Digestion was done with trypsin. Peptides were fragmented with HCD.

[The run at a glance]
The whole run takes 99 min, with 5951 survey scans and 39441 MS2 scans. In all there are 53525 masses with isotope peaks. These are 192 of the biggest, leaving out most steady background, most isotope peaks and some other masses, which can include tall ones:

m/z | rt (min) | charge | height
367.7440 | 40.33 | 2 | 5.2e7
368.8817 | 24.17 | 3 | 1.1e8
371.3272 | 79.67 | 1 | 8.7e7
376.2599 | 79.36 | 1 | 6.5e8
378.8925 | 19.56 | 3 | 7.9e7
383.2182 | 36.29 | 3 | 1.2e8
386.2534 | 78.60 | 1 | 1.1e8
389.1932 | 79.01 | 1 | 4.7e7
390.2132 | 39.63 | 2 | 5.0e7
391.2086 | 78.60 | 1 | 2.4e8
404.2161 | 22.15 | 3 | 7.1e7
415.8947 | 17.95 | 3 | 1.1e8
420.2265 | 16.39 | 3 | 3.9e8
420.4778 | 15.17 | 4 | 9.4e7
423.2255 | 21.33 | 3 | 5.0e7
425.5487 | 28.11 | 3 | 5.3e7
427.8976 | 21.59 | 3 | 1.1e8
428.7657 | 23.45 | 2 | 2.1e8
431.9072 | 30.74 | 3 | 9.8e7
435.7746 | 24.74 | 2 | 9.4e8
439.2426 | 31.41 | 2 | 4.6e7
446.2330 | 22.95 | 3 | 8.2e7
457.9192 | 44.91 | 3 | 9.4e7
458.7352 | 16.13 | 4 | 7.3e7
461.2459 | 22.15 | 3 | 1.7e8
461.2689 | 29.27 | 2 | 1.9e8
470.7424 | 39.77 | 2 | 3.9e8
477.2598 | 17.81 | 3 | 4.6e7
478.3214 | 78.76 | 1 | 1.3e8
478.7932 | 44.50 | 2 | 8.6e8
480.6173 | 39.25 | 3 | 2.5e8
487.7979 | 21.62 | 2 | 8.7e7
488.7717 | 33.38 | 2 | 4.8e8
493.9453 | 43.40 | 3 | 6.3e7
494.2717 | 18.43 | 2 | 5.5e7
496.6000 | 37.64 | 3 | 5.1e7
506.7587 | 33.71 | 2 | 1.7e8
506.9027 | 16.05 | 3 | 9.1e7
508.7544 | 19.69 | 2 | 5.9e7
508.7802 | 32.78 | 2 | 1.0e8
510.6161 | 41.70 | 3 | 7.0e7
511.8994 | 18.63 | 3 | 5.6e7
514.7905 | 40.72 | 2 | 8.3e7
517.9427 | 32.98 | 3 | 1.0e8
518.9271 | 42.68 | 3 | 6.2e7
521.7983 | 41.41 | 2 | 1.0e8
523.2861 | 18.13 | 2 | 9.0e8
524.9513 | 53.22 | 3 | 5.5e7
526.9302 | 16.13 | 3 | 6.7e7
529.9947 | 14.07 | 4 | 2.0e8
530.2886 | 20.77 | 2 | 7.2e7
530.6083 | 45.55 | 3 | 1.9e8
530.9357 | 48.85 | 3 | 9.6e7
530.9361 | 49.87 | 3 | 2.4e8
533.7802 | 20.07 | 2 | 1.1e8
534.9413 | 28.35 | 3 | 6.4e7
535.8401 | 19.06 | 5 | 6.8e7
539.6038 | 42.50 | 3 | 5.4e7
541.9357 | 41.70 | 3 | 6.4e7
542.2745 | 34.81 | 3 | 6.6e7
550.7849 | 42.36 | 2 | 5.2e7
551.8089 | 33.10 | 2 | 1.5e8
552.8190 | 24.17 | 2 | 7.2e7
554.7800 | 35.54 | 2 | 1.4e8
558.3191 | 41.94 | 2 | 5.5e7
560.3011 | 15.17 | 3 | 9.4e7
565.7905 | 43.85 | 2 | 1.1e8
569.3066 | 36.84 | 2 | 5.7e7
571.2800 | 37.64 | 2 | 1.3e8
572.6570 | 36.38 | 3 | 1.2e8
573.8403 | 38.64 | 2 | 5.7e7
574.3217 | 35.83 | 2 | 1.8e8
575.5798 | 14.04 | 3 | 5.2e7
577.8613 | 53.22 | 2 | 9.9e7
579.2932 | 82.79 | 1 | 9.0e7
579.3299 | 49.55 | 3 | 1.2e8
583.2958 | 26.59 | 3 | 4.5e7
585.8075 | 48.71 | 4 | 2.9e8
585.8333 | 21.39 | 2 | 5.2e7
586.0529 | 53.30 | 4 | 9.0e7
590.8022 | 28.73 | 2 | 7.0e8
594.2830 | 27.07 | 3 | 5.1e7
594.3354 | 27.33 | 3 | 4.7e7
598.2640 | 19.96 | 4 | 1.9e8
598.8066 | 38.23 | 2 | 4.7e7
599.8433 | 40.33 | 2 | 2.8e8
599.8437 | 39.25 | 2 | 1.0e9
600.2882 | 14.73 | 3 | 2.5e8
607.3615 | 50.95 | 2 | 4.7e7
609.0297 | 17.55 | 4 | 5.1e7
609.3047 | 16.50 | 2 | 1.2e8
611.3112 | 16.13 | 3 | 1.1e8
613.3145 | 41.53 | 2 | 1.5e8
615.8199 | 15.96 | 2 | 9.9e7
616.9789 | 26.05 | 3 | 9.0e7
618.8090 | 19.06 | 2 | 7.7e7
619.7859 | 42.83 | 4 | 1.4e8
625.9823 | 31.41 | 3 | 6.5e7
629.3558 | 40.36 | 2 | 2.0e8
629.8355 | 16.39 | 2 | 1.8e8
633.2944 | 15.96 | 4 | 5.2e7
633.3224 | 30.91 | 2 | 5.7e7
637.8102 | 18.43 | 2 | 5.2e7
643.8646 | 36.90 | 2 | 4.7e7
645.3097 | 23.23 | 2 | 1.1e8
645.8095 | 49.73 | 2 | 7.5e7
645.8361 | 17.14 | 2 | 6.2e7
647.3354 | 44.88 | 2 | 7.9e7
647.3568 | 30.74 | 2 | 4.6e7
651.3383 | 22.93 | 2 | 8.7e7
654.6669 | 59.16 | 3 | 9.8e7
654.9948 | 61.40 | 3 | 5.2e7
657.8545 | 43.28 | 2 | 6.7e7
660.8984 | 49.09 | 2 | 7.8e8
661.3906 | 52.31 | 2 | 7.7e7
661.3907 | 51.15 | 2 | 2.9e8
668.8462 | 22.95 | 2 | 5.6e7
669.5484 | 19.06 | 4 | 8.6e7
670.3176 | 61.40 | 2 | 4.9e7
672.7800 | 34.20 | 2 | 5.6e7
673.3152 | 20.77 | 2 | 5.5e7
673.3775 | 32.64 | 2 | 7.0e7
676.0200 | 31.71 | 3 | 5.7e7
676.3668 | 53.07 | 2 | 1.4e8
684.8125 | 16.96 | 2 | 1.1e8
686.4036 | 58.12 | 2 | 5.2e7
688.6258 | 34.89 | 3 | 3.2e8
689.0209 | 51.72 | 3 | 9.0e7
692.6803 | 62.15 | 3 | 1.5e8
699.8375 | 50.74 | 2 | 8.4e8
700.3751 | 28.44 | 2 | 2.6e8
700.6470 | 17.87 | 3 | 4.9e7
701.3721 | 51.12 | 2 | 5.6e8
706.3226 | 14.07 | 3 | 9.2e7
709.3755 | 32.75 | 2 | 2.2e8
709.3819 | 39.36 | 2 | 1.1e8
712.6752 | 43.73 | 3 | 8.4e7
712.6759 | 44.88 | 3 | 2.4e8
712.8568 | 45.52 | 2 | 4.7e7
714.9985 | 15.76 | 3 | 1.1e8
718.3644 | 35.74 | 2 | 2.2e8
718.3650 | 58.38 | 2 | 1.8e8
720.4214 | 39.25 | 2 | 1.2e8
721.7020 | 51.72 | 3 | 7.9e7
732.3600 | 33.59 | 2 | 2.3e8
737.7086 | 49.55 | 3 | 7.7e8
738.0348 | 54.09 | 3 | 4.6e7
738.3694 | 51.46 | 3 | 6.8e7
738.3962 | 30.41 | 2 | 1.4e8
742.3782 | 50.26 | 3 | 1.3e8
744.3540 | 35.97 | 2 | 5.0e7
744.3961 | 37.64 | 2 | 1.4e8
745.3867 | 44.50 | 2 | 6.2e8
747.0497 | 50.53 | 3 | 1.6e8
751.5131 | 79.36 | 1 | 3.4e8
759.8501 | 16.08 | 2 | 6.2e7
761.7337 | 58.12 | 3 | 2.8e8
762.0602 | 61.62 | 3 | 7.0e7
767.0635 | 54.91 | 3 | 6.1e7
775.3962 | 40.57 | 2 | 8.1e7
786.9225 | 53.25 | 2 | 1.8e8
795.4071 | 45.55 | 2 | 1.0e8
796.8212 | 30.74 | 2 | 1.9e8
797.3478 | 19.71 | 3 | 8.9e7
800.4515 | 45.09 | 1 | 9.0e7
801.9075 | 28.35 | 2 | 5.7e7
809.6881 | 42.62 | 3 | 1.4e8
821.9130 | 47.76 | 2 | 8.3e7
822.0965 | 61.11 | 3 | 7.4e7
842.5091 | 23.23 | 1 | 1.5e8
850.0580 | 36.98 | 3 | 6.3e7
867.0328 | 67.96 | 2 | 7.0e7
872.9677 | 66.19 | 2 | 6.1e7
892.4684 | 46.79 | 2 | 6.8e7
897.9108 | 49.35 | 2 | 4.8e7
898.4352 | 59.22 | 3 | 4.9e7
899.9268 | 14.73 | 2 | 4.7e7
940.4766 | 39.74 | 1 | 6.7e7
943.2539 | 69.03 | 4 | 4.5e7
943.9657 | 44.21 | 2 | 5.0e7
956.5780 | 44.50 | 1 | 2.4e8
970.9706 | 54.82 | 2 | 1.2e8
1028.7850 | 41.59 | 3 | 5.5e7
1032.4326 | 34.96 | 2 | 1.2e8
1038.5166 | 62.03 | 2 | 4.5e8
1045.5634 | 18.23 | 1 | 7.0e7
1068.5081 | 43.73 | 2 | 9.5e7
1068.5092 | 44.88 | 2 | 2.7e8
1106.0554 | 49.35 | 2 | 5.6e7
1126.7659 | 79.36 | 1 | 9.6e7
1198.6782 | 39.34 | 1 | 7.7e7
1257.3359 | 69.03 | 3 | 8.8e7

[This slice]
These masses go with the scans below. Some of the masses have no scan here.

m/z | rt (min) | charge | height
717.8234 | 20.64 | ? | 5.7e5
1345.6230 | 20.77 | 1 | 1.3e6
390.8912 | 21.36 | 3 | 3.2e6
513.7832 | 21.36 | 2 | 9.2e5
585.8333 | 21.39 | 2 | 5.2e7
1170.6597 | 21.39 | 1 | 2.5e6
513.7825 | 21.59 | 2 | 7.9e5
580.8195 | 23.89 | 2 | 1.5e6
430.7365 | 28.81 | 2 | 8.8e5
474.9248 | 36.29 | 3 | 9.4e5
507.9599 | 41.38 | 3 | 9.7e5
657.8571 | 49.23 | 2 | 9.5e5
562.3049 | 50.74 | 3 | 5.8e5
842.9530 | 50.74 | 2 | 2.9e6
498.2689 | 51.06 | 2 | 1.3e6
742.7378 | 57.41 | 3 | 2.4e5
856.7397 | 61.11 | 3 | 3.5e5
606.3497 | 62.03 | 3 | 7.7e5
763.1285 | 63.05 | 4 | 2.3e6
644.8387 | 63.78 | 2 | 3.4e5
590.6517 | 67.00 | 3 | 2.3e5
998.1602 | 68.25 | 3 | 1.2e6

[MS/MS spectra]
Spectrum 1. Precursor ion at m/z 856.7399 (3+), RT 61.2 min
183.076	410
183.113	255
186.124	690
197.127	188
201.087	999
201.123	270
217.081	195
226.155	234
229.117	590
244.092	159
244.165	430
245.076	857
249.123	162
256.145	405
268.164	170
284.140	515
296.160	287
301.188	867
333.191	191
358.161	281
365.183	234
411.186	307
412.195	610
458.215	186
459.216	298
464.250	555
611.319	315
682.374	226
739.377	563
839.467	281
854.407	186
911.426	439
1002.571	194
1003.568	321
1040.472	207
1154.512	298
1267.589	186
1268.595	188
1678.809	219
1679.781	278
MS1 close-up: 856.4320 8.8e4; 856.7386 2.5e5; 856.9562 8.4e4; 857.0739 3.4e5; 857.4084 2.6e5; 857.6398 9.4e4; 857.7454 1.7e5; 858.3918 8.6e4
Peak identities: 244.165 is y2 +PK, 301.188 is y3 +G, 464.250 is y4 +Y, 611.319 is y5 +F, 739.377 is y7 +GA, 854.407 is y8 +D, 911.426 is y9 +G, 1040.472 is y10 +E, 1154.512 is y11 +N, 1267.589 is y12 +L, 1678.809 is y15 +PWQ, 201.087 is b2 +EA, 226.155 is y2-H2O, 183.076 is b2-H2O, 296.160 is b3-H2O, 411.186 is b4-H2O, 186.124 is internal-GK, 201.123 is internal-LD-CO, 217.081 is internal-DE-CO, 229.117 is internal-LD, 244.092 is internal-NE, 245.076 is internal-DE, 256.145 is internal-PW-CO, 284.140 is internal-PW, 333.191 is internal-FGK, 358.161 is internal-LDE, 412.195 is internal-PWQ, 1268.595 is y12 13C
Matches:
  EALDEFGKPWQLNEGDGAFYGPK (prob. 0.99)

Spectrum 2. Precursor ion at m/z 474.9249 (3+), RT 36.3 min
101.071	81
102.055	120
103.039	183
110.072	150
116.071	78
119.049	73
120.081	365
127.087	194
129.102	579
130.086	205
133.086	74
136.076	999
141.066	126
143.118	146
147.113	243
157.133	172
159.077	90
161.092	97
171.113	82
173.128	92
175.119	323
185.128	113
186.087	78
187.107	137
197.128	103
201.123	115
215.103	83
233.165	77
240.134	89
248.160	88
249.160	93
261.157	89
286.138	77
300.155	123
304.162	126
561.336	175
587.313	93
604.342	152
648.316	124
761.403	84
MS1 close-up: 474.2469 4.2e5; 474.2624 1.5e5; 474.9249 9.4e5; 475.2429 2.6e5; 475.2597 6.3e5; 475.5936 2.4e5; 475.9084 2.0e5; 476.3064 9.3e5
Peak identities: 147.113 is y1 +K, 248.160 is y2 +T, 604.342 is y5 +GQK(carb), 185.128 is b2 +LA, 300.155 is b3 +D, 129.102 is y1-H2O, 130.086 is y1-NH3, 116.071 is y2-NH3²⁺, 587.313 is y5-NH3, 157.133 is a2, 286.138 is internal-ADV, 101.071 is imm(Q), 136.076 is imm(Y)
Matches:
  LADVASYVGQK(carb)TK (prob. 0.40)

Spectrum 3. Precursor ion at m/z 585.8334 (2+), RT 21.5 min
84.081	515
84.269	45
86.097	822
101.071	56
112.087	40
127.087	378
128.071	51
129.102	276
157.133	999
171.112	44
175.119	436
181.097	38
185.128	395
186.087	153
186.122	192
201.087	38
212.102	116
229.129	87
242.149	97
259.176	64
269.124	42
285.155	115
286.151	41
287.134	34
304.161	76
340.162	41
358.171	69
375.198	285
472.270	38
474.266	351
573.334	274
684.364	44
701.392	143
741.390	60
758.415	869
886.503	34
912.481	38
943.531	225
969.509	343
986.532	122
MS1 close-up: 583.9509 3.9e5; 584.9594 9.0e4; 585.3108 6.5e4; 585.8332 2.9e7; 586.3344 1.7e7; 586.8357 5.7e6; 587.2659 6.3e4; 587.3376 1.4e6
Peak identities: 175.119 is y1 +R, 304.161 is y2 +E, 375.198 is y3 +A, 474.266 is y4 +V, 573.334 is y5 +V, 701.392 is y6 +Q, 758.415 is y7 +G, 986.532 is y9 +GK(carb), 185.128 is b2 +AL, 242.149 is b3 +G, 286.151 is y2-H2O, 287.134 is y2-NH3, 358.171 is y3-NH3, 684.364 is y6-NH3, 741.390 is y7-NH3, 912.481 is y8-NH3, 969.509 is y9-NH3, 157.133 is a2, 171.112 is internal-LG, 186.087 is internal-GQ, 201.087 is internal-AE, 229.129 is internal-GK(carb), 285.155 is internal-GQV, 86.097 is imm(L/I), 101.071 is imm(Q), 112.087 is imm(R-NH3)
Matches:
  ALGK(carb)GQVVAER (prob. 0.85)

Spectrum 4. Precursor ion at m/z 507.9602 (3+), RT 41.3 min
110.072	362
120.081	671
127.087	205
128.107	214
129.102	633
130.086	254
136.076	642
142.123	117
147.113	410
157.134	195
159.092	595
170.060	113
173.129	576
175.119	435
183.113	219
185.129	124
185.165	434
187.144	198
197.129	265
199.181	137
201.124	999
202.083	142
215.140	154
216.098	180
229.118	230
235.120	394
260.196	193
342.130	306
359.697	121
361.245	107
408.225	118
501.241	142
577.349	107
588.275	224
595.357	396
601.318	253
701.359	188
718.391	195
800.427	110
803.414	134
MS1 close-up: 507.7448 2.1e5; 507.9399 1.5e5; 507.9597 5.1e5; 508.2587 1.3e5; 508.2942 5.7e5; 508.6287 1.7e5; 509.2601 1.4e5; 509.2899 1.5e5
Peak identities: 147.113 is y1 +K, 260.196 is y2 +L, 361.245 is y3 +T, 595.357 is y5 +PH, 201.124 is b2 +VT, 129.102 is y1-H2O, 130.086 is y1-NH3, 577.349 is y5-H2O, 183.113 is b2-H2O, 173.129 is a2, 110.072 is imm(H)
Matches:
  VTNSIALLDPHTLK (prob. 0.90)

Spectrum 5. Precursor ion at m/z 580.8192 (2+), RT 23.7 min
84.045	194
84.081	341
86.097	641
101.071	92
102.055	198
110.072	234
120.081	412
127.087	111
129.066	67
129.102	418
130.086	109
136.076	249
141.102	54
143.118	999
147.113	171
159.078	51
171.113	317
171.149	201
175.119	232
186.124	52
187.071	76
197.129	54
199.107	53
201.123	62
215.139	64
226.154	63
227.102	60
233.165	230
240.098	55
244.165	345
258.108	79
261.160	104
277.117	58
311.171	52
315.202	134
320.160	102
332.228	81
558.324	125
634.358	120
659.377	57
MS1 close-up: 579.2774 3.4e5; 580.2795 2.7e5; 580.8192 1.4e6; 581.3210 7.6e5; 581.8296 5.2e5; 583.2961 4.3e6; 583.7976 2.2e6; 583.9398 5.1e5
Peak identities: 147.113 is y1 +K, 244.165 is y2 +P, 315.202 is y3 +A, 634.358 is y6 +GYV, 171.113 is b2 +AV, 129.102 is y1-H2O, 130.086 is y1-NH3, 226.154 is y2-H2O, 143.118 is a2, 240.098 is internal-EGA-H2O, 258.108 is internal-EGA, 320.160 is internal-VGY, 84.045 is imm(E-H2O), 84.081 is imm(K-NH3), 102.055 is imm(E), 136.076 is imm(Y)
Matches:
  AVEGAVGYVAPK (prob. 0.85)

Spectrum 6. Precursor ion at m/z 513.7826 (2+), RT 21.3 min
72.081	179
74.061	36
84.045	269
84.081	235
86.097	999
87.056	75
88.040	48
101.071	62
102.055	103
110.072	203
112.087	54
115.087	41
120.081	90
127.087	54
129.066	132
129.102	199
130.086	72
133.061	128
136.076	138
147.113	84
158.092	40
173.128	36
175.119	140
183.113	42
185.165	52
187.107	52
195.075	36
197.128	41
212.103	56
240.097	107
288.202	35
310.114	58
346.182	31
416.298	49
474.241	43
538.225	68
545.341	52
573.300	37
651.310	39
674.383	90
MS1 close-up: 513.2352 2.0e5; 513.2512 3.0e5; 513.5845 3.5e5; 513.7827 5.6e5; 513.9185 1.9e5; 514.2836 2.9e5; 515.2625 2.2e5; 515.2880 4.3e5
Peak identities: 175.119 is y1 +R, 416.298 is y3 +LK, 545.341 is y4 +E, 674.383 is y5 +E, 240.097 is b2 +(pyro)-QQ, 158.092 is y1-NH3, 84.045 is a1, 212.103 is a2, 84.081 is imm(K-NH3), 86.097 is imm(L/I), 101.071 is imm(Q), 102.055 is imm(E), 112.087 is imm(R-NH3)
Matches:
  (pyro)-QQIEELKR (prob. 0.98)

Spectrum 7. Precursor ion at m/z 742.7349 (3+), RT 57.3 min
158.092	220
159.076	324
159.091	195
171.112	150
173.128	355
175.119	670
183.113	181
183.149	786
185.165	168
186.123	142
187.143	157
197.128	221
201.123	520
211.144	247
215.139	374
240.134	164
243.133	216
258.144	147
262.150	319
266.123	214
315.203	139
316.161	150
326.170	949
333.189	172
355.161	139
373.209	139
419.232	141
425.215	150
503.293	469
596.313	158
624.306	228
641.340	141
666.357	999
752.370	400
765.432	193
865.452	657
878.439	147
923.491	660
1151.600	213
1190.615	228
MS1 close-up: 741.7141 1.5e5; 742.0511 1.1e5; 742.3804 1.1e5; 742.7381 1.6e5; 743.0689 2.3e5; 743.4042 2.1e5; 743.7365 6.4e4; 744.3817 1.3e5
Peak identities: 175.119 is y1 +R, 333.189 is y3 +SA, 503.293 is y5 +GI, 666.357 is y6 +Y, 765.432 is y7 +V, 923.491 is y9 +GT, 1151.600 is y11 +DI, 159.076 is b2 +TG, 624.306 is b6, 752.370 is b7 +Q, 865.452 is b8 +L, 1190.615 is b11 +PID, 158.092 is y1-NH3, 316.161 is y3-NH3, 596.313 is a6, 171.112 is internal-IG, 173.128 is internal-SL-CO, 183.113 is internal-SL-H2O, 183.149 is internal-LP-CO, 201.123 is internal-SL, 211.144 is internal-LP, 240.134 is internal-GSL-H2O, 258.144 is internal-GSL, 266.123 is internal-QH, 326.170 is internal-PID
Matches:
  TGSLQHQLPIDIGTVYGISAR (prob. 0.99)

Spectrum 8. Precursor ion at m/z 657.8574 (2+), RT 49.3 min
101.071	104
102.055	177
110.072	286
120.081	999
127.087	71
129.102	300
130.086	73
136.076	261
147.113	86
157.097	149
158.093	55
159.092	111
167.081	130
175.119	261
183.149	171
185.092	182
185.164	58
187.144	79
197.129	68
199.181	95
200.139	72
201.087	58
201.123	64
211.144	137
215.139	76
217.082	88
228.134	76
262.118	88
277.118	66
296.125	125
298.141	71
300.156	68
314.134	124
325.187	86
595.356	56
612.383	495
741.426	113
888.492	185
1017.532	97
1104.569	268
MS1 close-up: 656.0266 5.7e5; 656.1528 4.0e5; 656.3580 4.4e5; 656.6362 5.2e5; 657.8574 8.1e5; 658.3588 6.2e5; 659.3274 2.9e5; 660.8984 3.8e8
Peak identities: 175.119 is y1 +R, 612.383 is y5, 741.426 is y6 +E, 888.492 is y7 +F, 1017.532 is y8 +E, 1104.569 is y9 +S, 211.144 is b2 +LP, 158.093 is y1-NH3, 595.356 is y5-NH3, 183.149 is a2, 157.097 is internal-PS-CO, 167.081 is internal-PS-H2O, 185.092 is internal-PS, 200.139 is internal-IN-CO, 217.082 is internal-SE, 228.134 is internal-IN, 277.118 is internal-EF, 296.125 is internal-PSE-H2O, 314.134 is internal-PSE, 325.187 is internal-PIN, 102.055 is imm(E), 120.081 is imm(F)
Matches:
  LPSEFEPINLR (prob. 0.99)

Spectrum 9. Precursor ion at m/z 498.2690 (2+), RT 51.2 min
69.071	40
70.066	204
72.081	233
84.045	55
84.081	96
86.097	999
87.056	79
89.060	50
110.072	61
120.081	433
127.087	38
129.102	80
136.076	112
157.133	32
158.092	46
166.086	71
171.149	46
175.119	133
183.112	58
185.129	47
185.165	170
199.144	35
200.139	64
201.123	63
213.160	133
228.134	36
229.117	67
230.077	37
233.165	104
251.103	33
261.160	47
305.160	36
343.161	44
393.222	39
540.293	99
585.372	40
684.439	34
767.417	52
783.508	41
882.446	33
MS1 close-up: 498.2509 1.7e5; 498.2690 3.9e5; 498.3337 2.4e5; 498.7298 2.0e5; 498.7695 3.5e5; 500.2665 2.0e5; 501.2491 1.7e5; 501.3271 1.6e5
Peak identities: 175.119 is y1 +R, 393.222 is y3 +AF, 540.293 is y4 +F, 767.417 is y6 +NI, 882.446 is y7 +D, 229.117 is b2 +ID, 343.161 is b3 +N, 158.092 is y1-NH3, 305.160 is y2-NH3, 201.123 is a2, 200.139 is internal-NI-CO, 228.134 is internal-NI, 230.077 is internal-DN, 233.165 is internal-IF-CO, 261.160 is internal-IF, 86.097 is imm(L/I), 87.056 is imm(N), 120.081 is imm(F)
Matches:
  IDNIFAFR (prob. 0.99)

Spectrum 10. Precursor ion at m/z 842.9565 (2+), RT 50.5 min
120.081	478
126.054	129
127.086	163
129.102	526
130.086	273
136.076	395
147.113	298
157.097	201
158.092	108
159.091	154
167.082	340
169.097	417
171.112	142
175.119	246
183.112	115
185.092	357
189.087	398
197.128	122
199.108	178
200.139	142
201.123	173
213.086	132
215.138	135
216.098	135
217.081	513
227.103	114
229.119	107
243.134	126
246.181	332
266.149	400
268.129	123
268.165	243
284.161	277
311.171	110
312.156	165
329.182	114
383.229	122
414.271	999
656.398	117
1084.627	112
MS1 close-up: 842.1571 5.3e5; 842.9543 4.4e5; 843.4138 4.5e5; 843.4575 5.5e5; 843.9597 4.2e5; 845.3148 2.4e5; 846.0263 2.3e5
Peak identities: 147.113 is y1 +K, 246.181 is y2 +V, 414.271 is y4 +PA, 656.398 is y6 +LE, 1084.627 is y10, 217.081 is b2 +SE, 129.102 is y1-H2O, 130.086 is y1-NH3, 189.087 is a2, 266.149 is internal-PSV-H2O, 268.165 is internal-PAV, 284.161 is internal-PSV, 383.229 is internal-PSVV
Matches:
  SETPSVVETVLEPAVK (prob. 0.90)

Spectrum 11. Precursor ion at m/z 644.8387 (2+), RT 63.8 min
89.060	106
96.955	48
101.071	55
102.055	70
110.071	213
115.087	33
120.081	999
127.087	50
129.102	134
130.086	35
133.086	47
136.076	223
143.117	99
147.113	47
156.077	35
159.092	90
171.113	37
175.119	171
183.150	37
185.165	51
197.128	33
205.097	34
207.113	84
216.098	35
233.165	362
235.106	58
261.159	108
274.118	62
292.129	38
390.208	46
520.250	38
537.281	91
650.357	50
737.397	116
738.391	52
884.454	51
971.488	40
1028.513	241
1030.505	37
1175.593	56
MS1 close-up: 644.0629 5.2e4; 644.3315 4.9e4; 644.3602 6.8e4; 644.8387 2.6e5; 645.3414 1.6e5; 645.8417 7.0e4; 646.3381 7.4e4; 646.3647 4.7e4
Peak identities: 175.119 is y1 +R, 390.208 is y3 +SQ, 537.281 is y4 +F, 650.357 is y5 +I, 737.397 is y6 +S, 884.454 is y7 +F, 971.488 is y8 +S, 1028.513 is y9 +G, 1175.593 is y10 +F, 261.159 is b2 +LF, 520.250 is y4-NH3, 233.165 is a2, 205.097 is internal-FG, 207.113 is internal-SF-CO, 216.098 is internal-SQ, 235.106 is internal-SF, 274.118 is internal-FGS-H2O, 292.129 is internal-FGS, 101.071 is imm(Q), 120.081 is imm(F)
Matches:
  LFGSFSIFSQR (prob. 0.99)

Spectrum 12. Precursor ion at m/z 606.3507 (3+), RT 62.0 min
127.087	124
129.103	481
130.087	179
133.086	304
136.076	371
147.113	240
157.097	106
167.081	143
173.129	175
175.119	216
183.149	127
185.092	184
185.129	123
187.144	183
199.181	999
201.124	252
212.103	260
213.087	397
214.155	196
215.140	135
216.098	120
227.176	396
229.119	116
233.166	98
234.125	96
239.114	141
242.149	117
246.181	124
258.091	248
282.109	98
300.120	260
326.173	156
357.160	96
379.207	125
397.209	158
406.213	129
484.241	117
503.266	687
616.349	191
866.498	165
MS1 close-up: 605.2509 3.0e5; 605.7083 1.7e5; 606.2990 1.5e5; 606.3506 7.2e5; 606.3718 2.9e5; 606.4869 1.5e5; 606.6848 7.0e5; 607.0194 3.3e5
Peak identities: 147.113 is y1 +K, 246.181 is y2 +V, 406.213 is y3 +C(cam), 503.266 is y4 +P, 616.349 is y5 +L, 866.498 is y7 +HI, 227.176 is b2 +IL, 129.103 is y1-H2O, 130.087 is y1-NH3, 199.181 is a2, 282.109 is internal-SPD-H2O, 300.120 is internal-SPD, 326.173 is internal-PDL, 357.160 is internal-PC(cam)V, 379.207 is internal-IQH, 397.209 is internal-PDLA
Matches:
  ILSPDLAIQHILPC(cam)VK (prob. 0.90)

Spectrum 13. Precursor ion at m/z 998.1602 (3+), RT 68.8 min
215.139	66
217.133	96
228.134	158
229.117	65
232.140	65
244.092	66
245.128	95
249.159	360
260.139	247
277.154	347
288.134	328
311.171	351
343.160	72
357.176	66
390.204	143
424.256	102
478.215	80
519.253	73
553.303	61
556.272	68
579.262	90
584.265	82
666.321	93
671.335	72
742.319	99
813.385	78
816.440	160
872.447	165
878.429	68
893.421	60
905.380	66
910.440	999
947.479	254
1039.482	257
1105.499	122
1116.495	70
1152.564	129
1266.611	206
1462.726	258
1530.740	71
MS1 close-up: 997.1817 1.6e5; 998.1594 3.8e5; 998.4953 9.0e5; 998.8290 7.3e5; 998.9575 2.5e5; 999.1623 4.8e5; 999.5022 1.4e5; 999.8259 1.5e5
Peak identities: 232.140 is y2 +GR, 390.204 is y4 +SA, 519.253 is y5 +E, 666.321 is y6 +F, 813.385 is y7 +F, 910.440 is y8 +P, 1039.482 is y9 +E, 1152.564 is y10 +L, 1266.611 is y11 +N, 1462.726 is y13 +PV, 277.154 is b2 +LY, 816.440 is b7, 947.479 is b8 +M, 1530.740 is b15, 893.421 is y8-NH3, 249.159 is a2, 217.133 is internal-PF-CO, 228.134 is internal-NL, 245.128 is internal-PF, 311.171 is internal-PVN, 357.176 is internal-NLE, 424.256 is internal-PVNL
Matches:
  LYIAAFHMPPSSGSAPVNLEPFFESAGR (prob. 0.90)

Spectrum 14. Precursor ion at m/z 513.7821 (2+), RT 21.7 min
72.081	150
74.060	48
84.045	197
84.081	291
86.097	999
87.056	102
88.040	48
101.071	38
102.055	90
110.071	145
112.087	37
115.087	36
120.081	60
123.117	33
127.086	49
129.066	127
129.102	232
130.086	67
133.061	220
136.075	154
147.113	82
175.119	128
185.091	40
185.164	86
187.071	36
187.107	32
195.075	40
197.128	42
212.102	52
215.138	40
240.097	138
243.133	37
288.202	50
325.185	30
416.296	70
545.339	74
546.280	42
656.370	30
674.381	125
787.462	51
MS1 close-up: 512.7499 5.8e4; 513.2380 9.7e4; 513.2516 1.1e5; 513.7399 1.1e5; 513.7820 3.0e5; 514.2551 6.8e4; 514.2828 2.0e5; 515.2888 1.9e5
Same precursor as scan 6 and at about the same time. Recurring here: scan 6's b2, y1, y3, y4 and y5.
Peak identities: 175.119 is y1 +R, 416.296 is y3 +LK, 545.339 is y4 +E, 674.381 is y5 +E, 787.462 is y6 +I, 240.097 is b2 +(pyro)-QQ, 656.370 is y5-H2O, 84.045 is a1, 212.102 is a2, 325.185 is a3, 215.138 is internal-IE-CO, 243.133 is internal-IE, 84.081 is imm(K-NH3), 86.097 is imm(L/I), 101.071 is imm(Q), 102.055 is imm(E), 112.087 is imm(R-NH3)
Matches:
  (pyro)-QQIEELKR (prob. 0.95)

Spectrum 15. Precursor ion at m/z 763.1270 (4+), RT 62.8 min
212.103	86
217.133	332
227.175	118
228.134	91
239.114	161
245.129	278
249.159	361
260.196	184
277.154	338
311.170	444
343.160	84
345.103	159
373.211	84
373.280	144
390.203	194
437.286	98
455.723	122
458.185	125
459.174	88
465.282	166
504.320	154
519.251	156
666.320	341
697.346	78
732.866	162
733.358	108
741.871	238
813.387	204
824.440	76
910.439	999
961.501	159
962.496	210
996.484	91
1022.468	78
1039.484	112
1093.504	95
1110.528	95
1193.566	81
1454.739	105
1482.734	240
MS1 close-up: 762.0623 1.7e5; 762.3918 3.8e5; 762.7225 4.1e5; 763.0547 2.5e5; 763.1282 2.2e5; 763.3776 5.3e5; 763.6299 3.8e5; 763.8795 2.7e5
Peak identities: 519.251 is y5, 666.320 is y6 +F, 813.387 is y7 +F, 910.439 is y8 +P, 455.723 is y8²⁺, 1039.484 is y9 +E, 277.154 is b2 +LY, 249.159 is a2, 217.133 is internal-PF-CO, 228.134 is internal-NL, 245.129 is internal-PF, 311.170 is internal-PVN
Matches:
  LYIAAFH(cam)MPPSSGSAPVNLEPFFESAGR (prob. 0.25)
  LYIAAFHM(cam)PPSSGSAPVNLEPFFESAGR (prob. 0.10)

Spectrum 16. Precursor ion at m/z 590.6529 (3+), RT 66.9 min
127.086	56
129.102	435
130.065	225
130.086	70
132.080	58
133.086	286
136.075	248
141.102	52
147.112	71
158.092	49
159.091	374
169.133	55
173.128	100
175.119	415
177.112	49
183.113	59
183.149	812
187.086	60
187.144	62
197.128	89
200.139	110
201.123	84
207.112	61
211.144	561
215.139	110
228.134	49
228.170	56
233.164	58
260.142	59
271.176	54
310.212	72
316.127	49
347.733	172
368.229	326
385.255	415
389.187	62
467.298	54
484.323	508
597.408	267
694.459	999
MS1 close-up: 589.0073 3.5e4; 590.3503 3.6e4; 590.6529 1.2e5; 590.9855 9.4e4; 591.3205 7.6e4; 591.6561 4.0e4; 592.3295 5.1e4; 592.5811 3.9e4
Peak identities: 175.119 is y1 +R, 385.255 is y3 +PI, 484.323 is y4 +V, 597.408 is y5 +I, 694.459 is y6 +P, 347.733 is y6²⁺, 260.142 is b2 +MK, 389.187 is b3 +E, 158.092 is y1-NH3, 271.176 is y2-NH3, 368.229 is y3-NH3, 467.298 is y4-NH3, 169.133 is internal-VP-CO, 173.128 is internal-SI-CO, 183.113 is internal-SI-H2O, 183.149 is internal-IP-CO, 197.128 is internal-VP, 201.123 is internal-SI, 211.144 is internal-IP, 310.212 is internal-PIV, 316.127 is internal-EW, 159.091 is imm(W)
Matches:
  MKEWWDSIPIVPIR (prob. 0.98)

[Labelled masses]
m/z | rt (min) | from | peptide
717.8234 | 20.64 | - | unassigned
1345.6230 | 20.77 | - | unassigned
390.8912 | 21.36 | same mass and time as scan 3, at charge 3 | ALGK(carb)GQVVAER
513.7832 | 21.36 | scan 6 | (pyro)-QQIEELKR
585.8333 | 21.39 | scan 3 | ALGK(carb)GQVVAER
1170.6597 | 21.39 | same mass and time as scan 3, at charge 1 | ALGK(carb)GQVVAER
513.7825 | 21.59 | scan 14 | (pyro)-QQIEELKR
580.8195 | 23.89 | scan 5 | AVEGAVGYVAPK
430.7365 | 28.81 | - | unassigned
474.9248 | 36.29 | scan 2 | LADVASYVGQK(carb)TK (only a guess)
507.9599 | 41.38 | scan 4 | VTNSIALLDPHTLK
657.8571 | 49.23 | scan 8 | LPSEFEPINLR
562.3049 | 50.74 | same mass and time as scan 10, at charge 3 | SETPSVVETVLEPAVK
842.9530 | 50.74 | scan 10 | SETPSVVETVLEPAVK
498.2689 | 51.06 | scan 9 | IDNIFAFR
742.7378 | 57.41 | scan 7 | TGSLQHQLPIDIGTVYGISAR
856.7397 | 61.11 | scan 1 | EALDEFGKPWQLNEGDGAFYGPK
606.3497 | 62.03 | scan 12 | ILSPDLAIQHILPC(cam)VK
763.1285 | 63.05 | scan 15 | LYIAAFH(cam)MPPSSGSAPVNLEPFFESAGR (only a guess)
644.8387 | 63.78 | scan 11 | LFGSFSIFSQR
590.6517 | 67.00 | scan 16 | MKEWWDSIPIVPIR
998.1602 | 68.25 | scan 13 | LYIAAFHMPPSSGSAPVNLEPFFESAGR